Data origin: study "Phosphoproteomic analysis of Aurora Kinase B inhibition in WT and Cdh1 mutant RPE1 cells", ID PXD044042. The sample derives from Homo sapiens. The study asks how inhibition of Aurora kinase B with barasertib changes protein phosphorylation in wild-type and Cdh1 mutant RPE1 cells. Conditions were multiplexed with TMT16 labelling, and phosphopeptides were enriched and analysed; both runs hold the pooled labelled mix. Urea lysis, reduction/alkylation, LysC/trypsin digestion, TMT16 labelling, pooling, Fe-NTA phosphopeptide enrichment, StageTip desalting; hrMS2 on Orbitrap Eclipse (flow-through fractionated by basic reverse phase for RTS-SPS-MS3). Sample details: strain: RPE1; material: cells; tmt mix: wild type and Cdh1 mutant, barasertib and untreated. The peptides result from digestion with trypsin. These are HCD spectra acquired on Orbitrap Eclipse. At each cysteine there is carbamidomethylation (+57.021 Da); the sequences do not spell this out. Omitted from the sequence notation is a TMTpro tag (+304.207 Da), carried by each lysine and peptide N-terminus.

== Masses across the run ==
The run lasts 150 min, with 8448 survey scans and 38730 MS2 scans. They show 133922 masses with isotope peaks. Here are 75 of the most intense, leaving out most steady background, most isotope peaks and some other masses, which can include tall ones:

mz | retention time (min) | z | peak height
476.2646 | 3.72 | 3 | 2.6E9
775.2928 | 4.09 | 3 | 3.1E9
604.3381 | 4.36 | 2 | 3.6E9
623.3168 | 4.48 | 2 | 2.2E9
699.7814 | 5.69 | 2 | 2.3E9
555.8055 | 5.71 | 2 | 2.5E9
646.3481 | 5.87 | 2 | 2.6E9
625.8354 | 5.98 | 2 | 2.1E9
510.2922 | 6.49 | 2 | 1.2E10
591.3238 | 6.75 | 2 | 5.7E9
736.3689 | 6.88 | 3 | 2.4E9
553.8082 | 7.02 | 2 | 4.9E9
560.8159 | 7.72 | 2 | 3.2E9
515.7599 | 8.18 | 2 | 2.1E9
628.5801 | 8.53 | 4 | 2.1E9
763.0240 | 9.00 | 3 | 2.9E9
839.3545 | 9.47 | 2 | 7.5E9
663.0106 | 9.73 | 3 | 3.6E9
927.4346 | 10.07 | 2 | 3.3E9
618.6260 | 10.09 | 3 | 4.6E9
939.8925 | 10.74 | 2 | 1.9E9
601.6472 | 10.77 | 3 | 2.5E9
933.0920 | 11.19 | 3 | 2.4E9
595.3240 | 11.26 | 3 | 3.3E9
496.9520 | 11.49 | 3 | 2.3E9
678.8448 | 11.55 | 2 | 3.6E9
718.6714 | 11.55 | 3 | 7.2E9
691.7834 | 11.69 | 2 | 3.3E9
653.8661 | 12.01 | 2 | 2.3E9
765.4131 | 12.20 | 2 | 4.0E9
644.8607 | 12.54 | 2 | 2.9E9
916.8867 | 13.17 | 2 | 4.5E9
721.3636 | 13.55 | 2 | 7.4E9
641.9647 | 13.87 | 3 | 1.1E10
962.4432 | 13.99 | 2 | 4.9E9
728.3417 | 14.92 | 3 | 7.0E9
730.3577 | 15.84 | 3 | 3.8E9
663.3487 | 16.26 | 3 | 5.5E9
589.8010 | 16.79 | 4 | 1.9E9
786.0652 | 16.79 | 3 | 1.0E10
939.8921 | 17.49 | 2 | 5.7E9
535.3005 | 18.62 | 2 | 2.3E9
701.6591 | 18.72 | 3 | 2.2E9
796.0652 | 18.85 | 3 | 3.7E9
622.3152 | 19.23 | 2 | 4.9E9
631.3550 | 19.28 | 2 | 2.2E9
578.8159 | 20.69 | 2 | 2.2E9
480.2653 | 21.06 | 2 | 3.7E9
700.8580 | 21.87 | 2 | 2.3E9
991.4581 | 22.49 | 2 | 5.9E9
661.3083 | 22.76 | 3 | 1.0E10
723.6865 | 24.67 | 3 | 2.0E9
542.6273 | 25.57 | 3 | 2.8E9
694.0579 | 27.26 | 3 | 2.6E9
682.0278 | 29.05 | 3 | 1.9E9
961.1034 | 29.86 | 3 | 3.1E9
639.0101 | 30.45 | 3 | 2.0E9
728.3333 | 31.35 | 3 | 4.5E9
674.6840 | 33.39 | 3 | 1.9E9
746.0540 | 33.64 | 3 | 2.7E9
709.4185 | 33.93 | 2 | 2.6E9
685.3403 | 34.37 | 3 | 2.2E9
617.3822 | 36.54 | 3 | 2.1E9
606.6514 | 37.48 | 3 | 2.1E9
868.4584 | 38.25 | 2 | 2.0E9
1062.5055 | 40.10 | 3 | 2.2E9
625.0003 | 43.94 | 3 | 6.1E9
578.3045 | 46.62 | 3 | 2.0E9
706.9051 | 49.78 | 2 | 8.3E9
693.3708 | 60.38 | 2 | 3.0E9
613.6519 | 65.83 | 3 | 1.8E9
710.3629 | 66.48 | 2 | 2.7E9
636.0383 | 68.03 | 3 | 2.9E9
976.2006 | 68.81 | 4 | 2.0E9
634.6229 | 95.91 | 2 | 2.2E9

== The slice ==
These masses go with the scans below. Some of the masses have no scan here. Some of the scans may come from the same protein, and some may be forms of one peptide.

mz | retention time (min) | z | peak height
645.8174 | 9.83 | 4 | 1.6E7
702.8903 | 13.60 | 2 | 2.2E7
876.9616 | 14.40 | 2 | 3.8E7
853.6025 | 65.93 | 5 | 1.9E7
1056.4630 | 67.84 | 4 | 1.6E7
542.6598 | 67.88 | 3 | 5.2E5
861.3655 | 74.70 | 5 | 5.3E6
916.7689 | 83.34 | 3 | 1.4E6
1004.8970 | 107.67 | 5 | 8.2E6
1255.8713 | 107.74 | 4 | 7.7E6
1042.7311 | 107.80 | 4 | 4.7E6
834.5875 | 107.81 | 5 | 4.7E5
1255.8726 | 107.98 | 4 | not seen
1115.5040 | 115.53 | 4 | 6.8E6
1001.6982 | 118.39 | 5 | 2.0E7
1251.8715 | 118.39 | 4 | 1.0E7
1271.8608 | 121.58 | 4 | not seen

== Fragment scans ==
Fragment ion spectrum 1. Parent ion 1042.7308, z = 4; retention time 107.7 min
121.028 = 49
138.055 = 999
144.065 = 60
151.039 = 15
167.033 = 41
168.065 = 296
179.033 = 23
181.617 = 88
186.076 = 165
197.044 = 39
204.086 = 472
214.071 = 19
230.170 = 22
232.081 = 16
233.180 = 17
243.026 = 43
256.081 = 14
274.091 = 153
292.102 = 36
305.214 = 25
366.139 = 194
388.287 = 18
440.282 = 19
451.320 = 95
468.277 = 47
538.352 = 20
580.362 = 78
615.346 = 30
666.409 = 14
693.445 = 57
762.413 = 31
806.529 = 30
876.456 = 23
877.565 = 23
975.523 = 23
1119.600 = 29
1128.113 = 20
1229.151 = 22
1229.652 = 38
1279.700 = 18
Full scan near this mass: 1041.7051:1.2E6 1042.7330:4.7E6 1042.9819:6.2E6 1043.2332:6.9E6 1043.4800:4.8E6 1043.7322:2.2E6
Labelled peaks: none made
Putative peptide: none found

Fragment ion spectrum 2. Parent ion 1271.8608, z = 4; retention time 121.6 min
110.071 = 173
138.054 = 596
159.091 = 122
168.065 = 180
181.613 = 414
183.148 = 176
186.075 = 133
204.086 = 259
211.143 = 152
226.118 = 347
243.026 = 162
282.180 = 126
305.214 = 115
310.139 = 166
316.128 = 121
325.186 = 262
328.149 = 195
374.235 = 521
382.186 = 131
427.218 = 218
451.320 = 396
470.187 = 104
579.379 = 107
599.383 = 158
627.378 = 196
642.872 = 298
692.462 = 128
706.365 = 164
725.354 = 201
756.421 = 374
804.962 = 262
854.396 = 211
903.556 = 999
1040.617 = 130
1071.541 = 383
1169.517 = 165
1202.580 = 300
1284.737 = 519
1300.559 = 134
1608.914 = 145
Labelled peaks:
451.320 y1
579.379 y2
692.462 y3
903.556 y5
1040.617 y6
1284.737 y8
642.872 y8^2
1608.914 y11
804.962 y11^2
725.354 b4
854.396 b5
1169.517 b7
1300.559 b8
627.378 b4-H3PO4
756.421 b5-H3PO4
1071.541 b7-H3PO4
1202.580 b8-H3PO4
183.148 internal-PL-CO
211.143 internal-PL
226.118 internal-QP
282.180 internal-PLA
310.139 internal-PTE-H2O
316.128 internal-EW
325.186 internal-PQV
328.149 internal-PTE
382.186 internal-PFH
427.218 internal-PTEV
706.365 internal-PQVPFH
110.071 H immonium
159.091 W immonium
305.214 whole tag
Putative peptide: S[+79.9663]PGVEWEMPLATDS[+79.9663]PTSDPTEVVNGISSQPQVPFHPNLQK
Assignment confidence: low, 40%
Competing matches: S[+79.9663]PGVEWEMPLATDSPTSDPTEVVNGIS[+79.9663]SQPQVPFHPNLQK - very low, 10%; S[+79.9663]PGVEWEMPLATDSPTSDPTEVVNGISS[+79.9663]QPQVPFHPNLQK - very low, 10%; S[+79.9663]PGVEWEMPLATDSPTS[+79.9663]DPTEVVNGISSQPQVPFHPNLQK - very low, 10%; anything else - very low, 30%
Source protein: Dynamin-binding protein (DNMBP, Q6XZF7), if the peptide is right

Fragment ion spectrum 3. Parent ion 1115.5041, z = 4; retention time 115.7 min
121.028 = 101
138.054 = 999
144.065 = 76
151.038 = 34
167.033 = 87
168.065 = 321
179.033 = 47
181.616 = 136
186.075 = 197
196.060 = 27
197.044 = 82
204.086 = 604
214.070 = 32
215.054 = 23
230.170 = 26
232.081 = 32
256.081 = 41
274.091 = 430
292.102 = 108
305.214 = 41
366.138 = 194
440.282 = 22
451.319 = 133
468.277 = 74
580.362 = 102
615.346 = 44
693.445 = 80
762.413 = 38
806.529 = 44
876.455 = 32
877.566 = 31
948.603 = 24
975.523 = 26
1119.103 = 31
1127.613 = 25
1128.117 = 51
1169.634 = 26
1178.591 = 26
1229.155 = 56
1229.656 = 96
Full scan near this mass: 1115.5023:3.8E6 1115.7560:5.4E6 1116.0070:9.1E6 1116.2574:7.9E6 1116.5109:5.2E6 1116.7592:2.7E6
Labelled peaks:
451.319 y1
580.362 y2
693.445 y3
806.529 y4
877.566 y5
948.603 y6
468.277 b1
615.346 b2
762.413 b3
876.455 b4
975.523 b5
440.282 a1
138.054 HexNAc fragment oxonium
144.065 HexNAc fragment oxonium
168.065 HexNAc-2H2O oxonium
186.075 HexNAc-H2O oxonium
204.086 HexNAc oxonium
274.091 NeuAc-H2O oxonium
292.102 NeuAc oxonium
366.138 HexHexNAc oxonium
1127.613 Y0^2
1229.155 Y1^2
305.214 whole tag
1128.117 Y0^2 M+1
1229.656 Y1^2 M+1
Putative peptide: YFFN[+2204.7724]VSDEAALLEK
Assignment confidence: fairly high, 90%
Source protein: Integrin alpha-2 (ITGA2, P17301)

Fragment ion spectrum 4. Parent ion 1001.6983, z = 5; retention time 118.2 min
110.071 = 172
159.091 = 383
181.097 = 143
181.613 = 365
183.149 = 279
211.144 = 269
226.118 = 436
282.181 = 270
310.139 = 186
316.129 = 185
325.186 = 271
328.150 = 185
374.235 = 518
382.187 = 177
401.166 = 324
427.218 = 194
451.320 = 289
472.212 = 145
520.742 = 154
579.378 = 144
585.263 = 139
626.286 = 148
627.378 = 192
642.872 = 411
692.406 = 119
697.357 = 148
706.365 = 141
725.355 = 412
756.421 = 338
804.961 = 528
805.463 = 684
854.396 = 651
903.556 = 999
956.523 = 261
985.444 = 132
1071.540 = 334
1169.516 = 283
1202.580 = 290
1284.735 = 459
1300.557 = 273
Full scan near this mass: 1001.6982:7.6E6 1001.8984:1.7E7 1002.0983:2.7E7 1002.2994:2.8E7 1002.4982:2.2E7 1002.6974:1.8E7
Labelled peaks:
451.320 y1
579.378 y2
903.556 y5
1284.735 y8
642.872 y8^2
692.406 y9^2
804.961 y11^2
472.212 b1
626.286 b3
725.355 b4
854.396 b5
1169.516 b7
1300.557 b8
627.378 b4-H3PO4
1071.540 b7-H3PO4
1202.580 b8-H3PO4
697.357 a4
183.149 internal-PL-CO
211.144 internal-PL
226.118 internal-QP
282.181 internal-PLA
310.139 internal-PTE-H2O
316.129 internal-EW
325.186 internal-PQV
328.150 internal-PTE
382.187 internal-PFH
401.166 internal-TDSP
427.218 internal-PTEV
706.365 internal-PQVPFH
110.071 H immonium
159.091 W immonium
805.463 y11^2 M+1
Putative peptide: S[+79.9663]PGVEWEMPLATDSPTSDPTEVVNGISSQPQVPFHPNLQK
Assignment confidence: fairly high, 90%
Source protein: Dynamin-binding protein (DNMBP, Q6XZF7)

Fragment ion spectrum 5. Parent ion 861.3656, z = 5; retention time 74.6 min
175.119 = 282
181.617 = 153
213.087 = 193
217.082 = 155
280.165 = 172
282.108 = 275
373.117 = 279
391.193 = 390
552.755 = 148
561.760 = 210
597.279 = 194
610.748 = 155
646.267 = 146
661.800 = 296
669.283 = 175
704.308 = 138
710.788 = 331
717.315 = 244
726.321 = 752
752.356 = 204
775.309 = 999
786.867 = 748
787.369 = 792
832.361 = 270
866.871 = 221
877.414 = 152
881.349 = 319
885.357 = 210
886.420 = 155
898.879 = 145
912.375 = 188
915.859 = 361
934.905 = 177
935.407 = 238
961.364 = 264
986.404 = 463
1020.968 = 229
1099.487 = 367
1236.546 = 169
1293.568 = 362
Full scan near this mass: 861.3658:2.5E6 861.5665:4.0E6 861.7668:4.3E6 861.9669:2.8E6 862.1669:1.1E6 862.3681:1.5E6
Labelled peaks:
175.119 y1
391.193 y3
669.283 y5
885.357 y7
986.404 y8
1099.487 y9
1236.546 y10
1293.568 y11
752.356 y13^2
934.905 y16^2
610.748 b7^2
646.267 b8^2
710.788 b9^2
775.309 b10^2
881.349 b12^2
961.364 b13^2
786.867 y14-H3PO4^2
561.760 b7-H3PO4^2
597.279 b8-H3PO4^2
661.800 b9-H3PO4^2
726.321 b10-H3PO4^2
832.361 b12-H3PO4^2
912.375 b13-H3PO4^2
213.087 internal-PD
217.082 internal-SE
373.117 internal-PDC
787.369 y14-H3PO4^2 M+1
935.407 y16^2 M+1
Putative peptide: HETS[+79.9663]DHEAEEPDCIISEAPTS[+79.9663]PLGHLTSEYDTDR
Assignment confidence: medium, 65%
Competing matches: HET[+79.9663]SDHEAEEPDCIISEAPTS[+79.9663]PLGHLTSEYDTDR - very low, 25%
Source protein: Dynamin-binding protein (DNMBP, Q6XZF7)

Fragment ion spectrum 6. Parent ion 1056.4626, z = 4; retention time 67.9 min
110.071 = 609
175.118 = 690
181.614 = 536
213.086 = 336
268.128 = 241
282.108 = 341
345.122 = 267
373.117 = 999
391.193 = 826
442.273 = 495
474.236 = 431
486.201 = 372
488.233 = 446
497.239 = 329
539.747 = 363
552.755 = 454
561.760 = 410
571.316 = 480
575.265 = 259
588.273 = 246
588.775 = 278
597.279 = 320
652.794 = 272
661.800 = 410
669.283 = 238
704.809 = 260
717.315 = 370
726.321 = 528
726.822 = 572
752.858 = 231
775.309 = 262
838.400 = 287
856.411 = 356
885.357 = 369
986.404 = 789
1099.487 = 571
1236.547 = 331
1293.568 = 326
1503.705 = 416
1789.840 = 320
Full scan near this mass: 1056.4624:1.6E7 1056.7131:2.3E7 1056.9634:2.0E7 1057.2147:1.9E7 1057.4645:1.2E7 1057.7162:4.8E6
Labelled peaks:
175.118 y1
391.193 y3
669.283 y5
885.357 y7
986.404 y8
1099.487 y9
1236.547 y10
1293.568 y11
1503.705 y13
442.273 b1
571.316 b2
775.309 b10^2
856.411 b5-H3PO4
497.239 b6-H3PO4^2
561.760 b7-H3PO4^2
597.279 b8-H3PO4^2
661.800 b9-H3PO4^2
726.321 b10-H3PO4^2
213.086 internal-PD
373.117 internal-PDC
474.236 internal-CIIS
486.201 internal-PDCI
110.071 H immonium
726.822 b10-H3PO4^2 M+1
Putative peptide: HETS[+79.9663]DHEAEEPDCIISEAPTSPLGHLTSEYDTDR
Assignment confidence: medium, 70%
Competing matches: HET[+79.9663]SDHEAEEPDCIISEAPTSPLGHLTSEYDTDR - very low, 25%
Source protein: Dynamin-binding protein (DNMBP, Q6XZF7)

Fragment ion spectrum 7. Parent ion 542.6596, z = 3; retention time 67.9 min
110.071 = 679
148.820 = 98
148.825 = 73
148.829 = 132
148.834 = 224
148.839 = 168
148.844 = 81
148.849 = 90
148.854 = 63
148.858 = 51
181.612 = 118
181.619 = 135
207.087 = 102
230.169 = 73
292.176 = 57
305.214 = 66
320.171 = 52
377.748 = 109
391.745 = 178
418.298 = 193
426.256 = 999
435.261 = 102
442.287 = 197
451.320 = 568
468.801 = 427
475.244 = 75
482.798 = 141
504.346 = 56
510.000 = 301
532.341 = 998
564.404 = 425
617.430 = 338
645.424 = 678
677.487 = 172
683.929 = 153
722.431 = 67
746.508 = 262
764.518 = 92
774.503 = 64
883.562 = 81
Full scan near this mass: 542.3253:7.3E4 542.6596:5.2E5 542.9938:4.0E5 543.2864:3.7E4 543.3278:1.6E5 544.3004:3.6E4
Labelled peaks:
451.320 y1
564.404 y2
677.487 y3
418.298 b1
532.341 b2
645.424 b3
391.745 b4^2
475.244 b5^2
746.508 y4-H3PO4
883.562 y5-H3PO4
442.287 y5-H3PO4^2
426.256 b5-H3PO4^2
482.798 b6-H3PO4^2
504.346 a2
617.430 a3
510.000 prec-H3PO4^3
110.071 H immonium
305.214 whole tag
Putative peptide: LNIHS[+79.9663]IIK
Assignment confidence: high, 99%
Source protein: Dynamin-binding protein (DNMBP, Q6XZF7)

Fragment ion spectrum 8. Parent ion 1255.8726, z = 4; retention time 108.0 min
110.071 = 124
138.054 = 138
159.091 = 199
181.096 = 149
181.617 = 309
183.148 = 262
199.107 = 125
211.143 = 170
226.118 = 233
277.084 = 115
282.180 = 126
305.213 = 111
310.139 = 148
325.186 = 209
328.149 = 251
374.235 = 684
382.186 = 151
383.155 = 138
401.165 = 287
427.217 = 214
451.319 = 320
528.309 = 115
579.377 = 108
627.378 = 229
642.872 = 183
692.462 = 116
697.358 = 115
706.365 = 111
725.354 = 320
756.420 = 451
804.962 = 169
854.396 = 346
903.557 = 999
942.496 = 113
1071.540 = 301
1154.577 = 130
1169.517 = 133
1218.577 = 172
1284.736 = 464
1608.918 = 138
Relative to scan 4, the neutral mass is about 16.01 Da heavier. The peaks in common include scan 4's b5, b7, y1, y2, y5, y8, y8^2 and y11^2.
Labelled peaks:
451.319 y1
579.377 y2
692.462 y3
903.557 y5
1284.736 y8
642.872 y8^2
1608.918 y11
804.962 y11^2
725.354 b4
854.396 b5
1169.517 b7
528.309 b3-H3PO4
627.378 b4-H3PO4
756.420 b5-H3PO4
942.496 b6-H3PO4
1071.540 b7-H3PO4
1218.577 b8-H3PO4
697.358 a4
181.096 internal-PT-H2O
183.148 internal-PL-CO
199.107 internal-PT
211.143 internal-PL
226.118 internal-QP
277.084 internal-EM[+15.9949]
282.180 internal-PLA
310.139 internal-PTE-H2O
325.186 internal-PQV
328.149 internal-PTE
382.186 internal-PFH
401.165 internal-TDSP
427.217 internal-PTEV
706.365 internal-PQVPFH
110.071 H immonium
159.091 W immonium
305.213 whole tag
Putative peptide: S[+79.9663]PGVEWEM[+15.9949]PLATDSPTSDPTEVVNGISSQPQVPFHPNLQK
Assignment confidence: fairly high, 90%
Source protein: Dynamin-binding protein (DNMBP, Q6XZF7)

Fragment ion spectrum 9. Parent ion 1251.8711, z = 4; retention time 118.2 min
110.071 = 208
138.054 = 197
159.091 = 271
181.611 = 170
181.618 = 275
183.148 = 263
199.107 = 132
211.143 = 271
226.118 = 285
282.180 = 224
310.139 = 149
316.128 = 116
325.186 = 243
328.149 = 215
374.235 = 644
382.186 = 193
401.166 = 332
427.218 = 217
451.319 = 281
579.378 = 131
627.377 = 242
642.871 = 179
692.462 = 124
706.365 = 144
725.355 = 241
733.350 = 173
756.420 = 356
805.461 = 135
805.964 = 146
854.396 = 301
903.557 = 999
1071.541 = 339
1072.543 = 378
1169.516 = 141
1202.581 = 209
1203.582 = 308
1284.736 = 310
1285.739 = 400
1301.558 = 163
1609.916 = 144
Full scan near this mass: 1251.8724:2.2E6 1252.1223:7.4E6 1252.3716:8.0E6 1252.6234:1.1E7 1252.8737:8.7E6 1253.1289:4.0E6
The same neutral mass as scan 4, at another charge and at about the same time. The peaks in common include that scan's b4, b5, b7, y1, y2, y5, y8 and y8^2.
Labelled peaks:
451.319 y1
579.378 y2
692.462 y3
903.557 y5
1284.736 y8
642.871 y8^2
725.355 b4
854.396 b5
1169.516 b7
627.377 b4-H3PO4
756.420 b5-H3PO4
1071.541 b7-H3PO4
1202.581 b8-H3PO4
183.148 internal-PL-CO
199.107 internal-PT
211.143 internal-PL
226.118 internal-QP
282.180 internal-PLA
310.139 internal-PTE-H2O
316.128 internal-EW
325.186 internal-PQV
328.149 internal-PTE
382.186 internal-PFH
401.166 internal-TDSP
427.218 internal-PTEV
706.365 internal-PQVPFH
110.071 H immonium
159.091 W immonium
1072.543 b7-H3PO4 M+1
1203.582 b8-H3PO4 M+1
1285.739 y8 M+1
Putative peptide: S[+79.9663]PGVEWEMPLATDSPTSDPTEVVNGISSQPQVPFHPNLQK
Assignment confidence: low, 60%
Competing matches: anything else - low, 40%
Source protein: Dynamin-binding protein (DNMBP, Q6XZF7), if the peptide is right

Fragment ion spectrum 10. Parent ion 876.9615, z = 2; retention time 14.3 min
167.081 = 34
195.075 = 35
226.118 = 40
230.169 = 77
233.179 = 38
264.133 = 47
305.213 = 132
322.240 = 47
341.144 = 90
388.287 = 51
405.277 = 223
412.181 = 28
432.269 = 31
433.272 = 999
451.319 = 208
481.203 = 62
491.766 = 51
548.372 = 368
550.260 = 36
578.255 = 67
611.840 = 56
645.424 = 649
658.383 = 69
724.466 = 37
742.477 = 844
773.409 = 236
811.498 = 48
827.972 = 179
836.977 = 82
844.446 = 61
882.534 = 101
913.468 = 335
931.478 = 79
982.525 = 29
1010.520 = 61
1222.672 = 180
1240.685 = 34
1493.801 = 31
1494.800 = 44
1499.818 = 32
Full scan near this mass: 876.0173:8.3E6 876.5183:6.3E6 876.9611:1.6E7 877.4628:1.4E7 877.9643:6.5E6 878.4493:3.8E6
Labelled peaks:
451.319 y1
548.372 y2
645.424 y3
742.477 y4
433.272 b1
658.383 b3
773.409 b4
844.446 b5
724.466 y4-H2O
811.498 y5-H3PO4
882.534 y6-H3PO4
1222.672 y9-H3PO4
611.840 y9-H3PO4^2
913.468 b6-H3PO4
1010.520 b7-H3PO4
405.277 a1
827.972 prec-H3PO4^2
226.118 internal-PQ
341.144 internal-PQD
412.181 internal-PQDA
305.213 whole tag
Putative peptide: QPQDAS[+79.9663]PPPK
Assignment confidence: high, 99%
Source protein: Dynamin-binding protein (DNMBP, Q6XZF7)

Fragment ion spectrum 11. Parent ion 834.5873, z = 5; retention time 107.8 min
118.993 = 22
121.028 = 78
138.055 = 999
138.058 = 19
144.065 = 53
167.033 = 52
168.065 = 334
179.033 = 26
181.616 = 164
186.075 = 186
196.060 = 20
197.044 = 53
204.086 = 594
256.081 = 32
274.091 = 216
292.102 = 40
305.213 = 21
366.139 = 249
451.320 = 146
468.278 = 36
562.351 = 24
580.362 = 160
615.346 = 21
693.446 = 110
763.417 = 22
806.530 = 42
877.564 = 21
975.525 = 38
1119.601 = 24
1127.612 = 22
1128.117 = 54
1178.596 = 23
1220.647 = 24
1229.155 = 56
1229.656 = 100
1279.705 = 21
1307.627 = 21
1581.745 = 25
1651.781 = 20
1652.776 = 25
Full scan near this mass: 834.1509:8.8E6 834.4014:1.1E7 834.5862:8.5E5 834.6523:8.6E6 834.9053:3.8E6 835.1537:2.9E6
Labelled peaks:
451.320 y1
580.362 y2
693.446 y3
806.530 y4
877.564 y5
1279.705 y9
468.278 b1
615.346 b2
975.525 b5
562.351 y2-H2O
138.055 HexNAc fragment oxonium
144.065 HexNAc fragment oxonium
168.065 HexNAc-2H2O oxonium
186.075 HexNAc-H2O oxonium
204.086 HexNAc oxonium
274.091 NeuAc-H2O oxonium
292.102 NeuAc oxonium
366.139 HexHexNAc oxonium
1127.612 Y0^2
1229.155 Y1^2
305.213 whole tag
1128.117 Y0^2 M+1
1229.656 Y1^2 M+1
Putative peptide: YFFN[+1913.6770]VSDEAALLEK with an M+1 precursor
Assignment confidence: fairly high, 90%
Source protein: Integrin alpha-2 (ITGA2, P17301)

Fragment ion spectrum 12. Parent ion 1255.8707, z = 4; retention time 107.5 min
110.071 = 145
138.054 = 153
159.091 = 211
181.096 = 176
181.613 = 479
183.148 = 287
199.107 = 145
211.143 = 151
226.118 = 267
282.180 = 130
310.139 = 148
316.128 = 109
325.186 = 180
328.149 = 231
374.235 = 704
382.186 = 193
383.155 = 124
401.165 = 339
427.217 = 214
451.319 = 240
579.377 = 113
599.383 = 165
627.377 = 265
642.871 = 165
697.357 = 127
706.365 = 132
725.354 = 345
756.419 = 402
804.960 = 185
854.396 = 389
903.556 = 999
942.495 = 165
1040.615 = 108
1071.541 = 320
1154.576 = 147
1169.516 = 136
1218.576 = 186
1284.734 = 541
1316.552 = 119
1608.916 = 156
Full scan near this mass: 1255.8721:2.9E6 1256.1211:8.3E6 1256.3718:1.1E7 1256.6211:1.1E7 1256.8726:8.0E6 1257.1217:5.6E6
Same precursor as scan 8 and at about the same time. Shared peaks include scan 8's b7, y1, y2, y5, y8, y8^2, y11 and y11^2.
Labelled peaks:
451.319 y1
579.377 y2
903.556 y5
1040.615 y6
1284.734 y8
642.871 y8^2
1608.916 y11
804.960 y11^2
725.354 b4
854.396 b5
1169.516 b7
1316.552 b8
627.377 b4-H3PO4
756.419 b5-H3PO4
942.495 b6-H3PO4
1071.541 b7-H3PO4
1218.576 b8-H3PO4
697.357 a4
181.096 internal-PT-H2O
183.148 internal-PL-CO
199.107 internal-PT
211.143 internal-PL
226.118 internal-QP
282.180 internal-PLA
310.139 internal-PTE-H2O
316.128 internal-EW
325.186 internal-PQV
328.149 internal-PTE
382.186 internal-PFH
401.165 internal-TDSP
427.217 internal-PTEV
706.365 internal-PQVPFH
110.071 H immonium
159.091 W immonium
Putative peptide: S[+79.9663]PGVEWEM[+15.9949]PLATDSPTSDPTEVVNGISSQPQVPFHPNLQK
Assignment confidence: fairly high, 90%
Source protein: Dynamin-binding protein (DNMBP, Q6XZF7)

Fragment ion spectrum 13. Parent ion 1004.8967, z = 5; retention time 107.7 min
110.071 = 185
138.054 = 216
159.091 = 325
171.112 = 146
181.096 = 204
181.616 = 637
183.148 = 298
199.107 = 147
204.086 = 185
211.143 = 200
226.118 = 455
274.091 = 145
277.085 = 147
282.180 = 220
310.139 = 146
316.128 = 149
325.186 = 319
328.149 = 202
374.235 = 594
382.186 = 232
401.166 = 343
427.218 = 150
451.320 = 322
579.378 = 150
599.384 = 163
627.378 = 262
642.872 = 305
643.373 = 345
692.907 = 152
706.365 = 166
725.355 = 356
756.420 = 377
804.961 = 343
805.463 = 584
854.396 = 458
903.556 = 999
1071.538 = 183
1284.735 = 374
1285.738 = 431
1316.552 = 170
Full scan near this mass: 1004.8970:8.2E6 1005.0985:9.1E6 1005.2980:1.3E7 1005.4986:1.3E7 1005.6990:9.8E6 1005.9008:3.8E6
Same neutral mass as scan 12, at another charge and at about the same time. Shared peaks include that scan's b5, b8, y1, y2, y5, y8, y8^2 and y11^2.
Labelled peaks:
451.320 y1
579.378 y2
903.556 y5
1284.735 y8
642.872 y8^2
804.961 y11^2
725.355 b4
854.396 b5
1316.552 b8
627.378 b4-H3PO4
756.420 b5-H3PO4
1071.538 b7-H3PO4
171.112 internal-GI
181.096 internal-PT-H2O
183.148 internal-PL-CO
199.107 internal-PT
211.143 internal-PL
226.118 internal-QP
277.085 internal-EM[+15.9949]
282.180 internal-PLA
310.139 internal-PTE-H2O
316.128 internal-EW
325.186 internal-PQV
328.149 internal-PTE
382.186 internal-PFH
401.166 internal-TDSP
427.218 internal-PTEV
706.365 internal-PQVPFH
110.071 H immonium
159.091 W immonium
643.373 y8^2 M+1
805.463 y11^2 M+1
1285.738 y8 M+1
Putative peptide: S[+79.9663]PGVEWEM[+15.9949]PLATDSPTSDPTEVVNGISSQPQVPFHPNLQK
Assignment confidence: low, 60%
Competing matches: anything else - low, 40%
Source protein: Dynamin-binding protein (DNMBP, Q6XZF7), if the peptide is right

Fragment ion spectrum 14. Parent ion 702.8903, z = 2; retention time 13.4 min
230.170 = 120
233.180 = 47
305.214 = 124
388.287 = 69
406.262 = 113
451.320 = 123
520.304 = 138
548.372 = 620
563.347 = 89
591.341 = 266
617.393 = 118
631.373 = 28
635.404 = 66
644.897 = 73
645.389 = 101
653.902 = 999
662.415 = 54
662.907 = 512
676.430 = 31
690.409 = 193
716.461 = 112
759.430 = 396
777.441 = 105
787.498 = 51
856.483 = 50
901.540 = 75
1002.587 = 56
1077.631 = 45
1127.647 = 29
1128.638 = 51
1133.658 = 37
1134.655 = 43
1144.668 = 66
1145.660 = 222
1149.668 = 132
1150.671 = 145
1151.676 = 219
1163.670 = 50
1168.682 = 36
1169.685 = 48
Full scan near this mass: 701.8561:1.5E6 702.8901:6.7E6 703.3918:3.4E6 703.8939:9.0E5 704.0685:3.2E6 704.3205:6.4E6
Labelled peaks:
451.320 y1
548.372 y2
406.262 b1
520.304 b2
591.341 b3
690.409 b4
617.393 y3-H3PO4
716.461 y4-H3PO4
787.498 y5-H3PO4
901.540 y6-H3PO4
759.430 b5-H3PO4
856.483 b6-H3PO4
563.347 a3
662.415 a4
653.902 prec-H3PO4^2
305.214 whole tag
Putative peptide: TNAVS[+79.9663]PK
Assignment confidence: high, 99%
Source protein: Dynamin-binding protein (DNMBP, Q6XZF7)

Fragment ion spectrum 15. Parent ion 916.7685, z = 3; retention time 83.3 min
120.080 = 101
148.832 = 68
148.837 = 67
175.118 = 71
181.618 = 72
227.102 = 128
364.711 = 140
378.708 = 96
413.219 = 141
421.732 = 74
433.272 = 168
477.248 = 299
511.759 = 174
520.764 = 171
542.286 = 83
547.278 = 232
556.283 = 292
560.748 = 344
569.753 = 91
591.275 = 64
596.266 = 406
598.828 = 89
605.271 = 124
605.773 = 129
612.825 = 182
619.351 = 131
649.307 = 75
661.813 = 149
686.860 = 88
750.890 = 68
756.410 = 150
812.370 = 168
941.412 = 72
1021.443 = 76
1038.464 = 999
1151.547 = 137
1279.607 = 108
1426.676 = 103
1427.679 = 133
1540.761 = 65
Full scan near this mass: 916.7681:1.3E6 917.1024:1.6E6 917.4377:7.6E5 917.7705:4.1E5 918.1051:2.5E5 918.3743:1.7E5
Labelled peaks:
175.118 y1
649.307 y6
812.370 y7
941.412 y8
1038.464 y9
1151.547 y10
1279.607 y11
1426.676 y12
433.272 b1
619.351 b2
756.410 b3
378.708 b3^2
569.753 b6^2
605.271 b7^2
661.813 b8^2
1021.443 y9-NH3
413.219 b4-H3PO4^2
477.248 b5-H3PO4^2
520.764 b6-H3PO4^2
560.748 b6-H2O^2
556.283 b7-H3PO4^2
596.266 b7-H2O^2
612.825 b8-H3PO4^2
227.102 internal-PE
120.080 F immonium
605.773 b7^2 M+1
1427.679 y12 M+1
Putative peptide: QWHS[+79.9663]QSALFQIPEYSMGQAR
Assignment confidence: fairly high, 95%
Source protein: Dynamin-binding protein (DNMBP, Q6XZF7)

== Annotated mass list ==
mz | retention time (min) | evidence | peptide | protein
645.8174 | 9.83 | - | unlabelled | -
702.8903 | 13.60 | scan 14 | TNAVS[+79.9663]PK | DNMBP
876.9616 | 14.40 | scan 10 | QPQDAS[+79.9663]PPPK | DNMBP
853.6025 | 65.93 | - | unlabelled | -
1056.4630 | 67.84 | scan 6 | HETS[+79.9663]DHEAEEPDCIISEAPTSPLGHLTSEYDTDR (site uncertain) | DNMBP
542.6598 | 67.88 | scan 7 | LNIHS[+79.9663]IIK | DNMBP
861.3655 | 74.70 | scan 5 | HETS[+79.9663]DHEAEEPDCIISEAPTS[+79.9663]PLGHLTSEYDTDR (site uncertain) | DNMBP
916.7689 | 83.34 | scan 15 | QWHS[+79.9663]QSALFQIPEYSMGQAR | DNMBP
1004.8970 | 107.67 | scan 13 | S[+79.9663]PGVEWEM[+15.9949]PLATDSPTSDPTEVVNGISSQPQVPFHPNLQK (uncertain) | DNMBP, if the peptide is right
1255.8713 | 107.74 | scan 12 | S[+79.9663]PGVEWEM[+15.9949]PLATDSPTSDPTEVVNGISSQPQVPFHPNLQK | DNMBP
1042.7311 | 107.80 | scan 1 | unlabelled | -
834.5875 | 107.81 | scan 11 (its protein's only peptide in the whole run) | YFFN[+1913.6770]VSDEAALLEK with an M+1 precursor | ITGA2 (rests on one peptide)
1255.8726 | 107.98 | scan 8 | S[+79.9663]PGVEWEM[+15.9949]PLATDSPTSDPTEVVNGISSQPQVPFHPNLQK | DNMBP
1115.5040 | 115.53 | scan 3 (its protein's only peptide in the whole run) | YFFN[+2204.7724]VSDEAALLEK | ITGA2 (rests on one peptide)
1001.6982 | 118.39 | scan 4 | S[+79.9663]PGVEWEMPLATDSPTSDPTEVVNGISSQPQVPFHPNLQK | DNMBP
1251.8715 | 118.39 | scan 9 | S[+79.9663]PGVEWEMPLATDSPTSDPTEVVNGISSQPQVPFHPNLQK (uncertain) | DNMBP, if the peptide is right
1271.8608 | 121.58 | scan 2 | S[+79.9663]PGVEWEMPLATDS[+79.9663]PTSDPTEVVNGISSQPQVPFHPNLQK (only a guess) | DNMBP, if the peptide is right

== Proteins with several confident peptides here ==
- Scans 4, 5, 6, 7, 8, 10, 12, 14 and 15: 6 peptides of Dynamin-binding protein (DNMBP, Q6XZF7). These scans cover residues 132-151, 339-372, 387-426, 655-661, 992-999 and 1402-1411 of its 1577 residues. Scans 2, 9 and 13 may belong here too.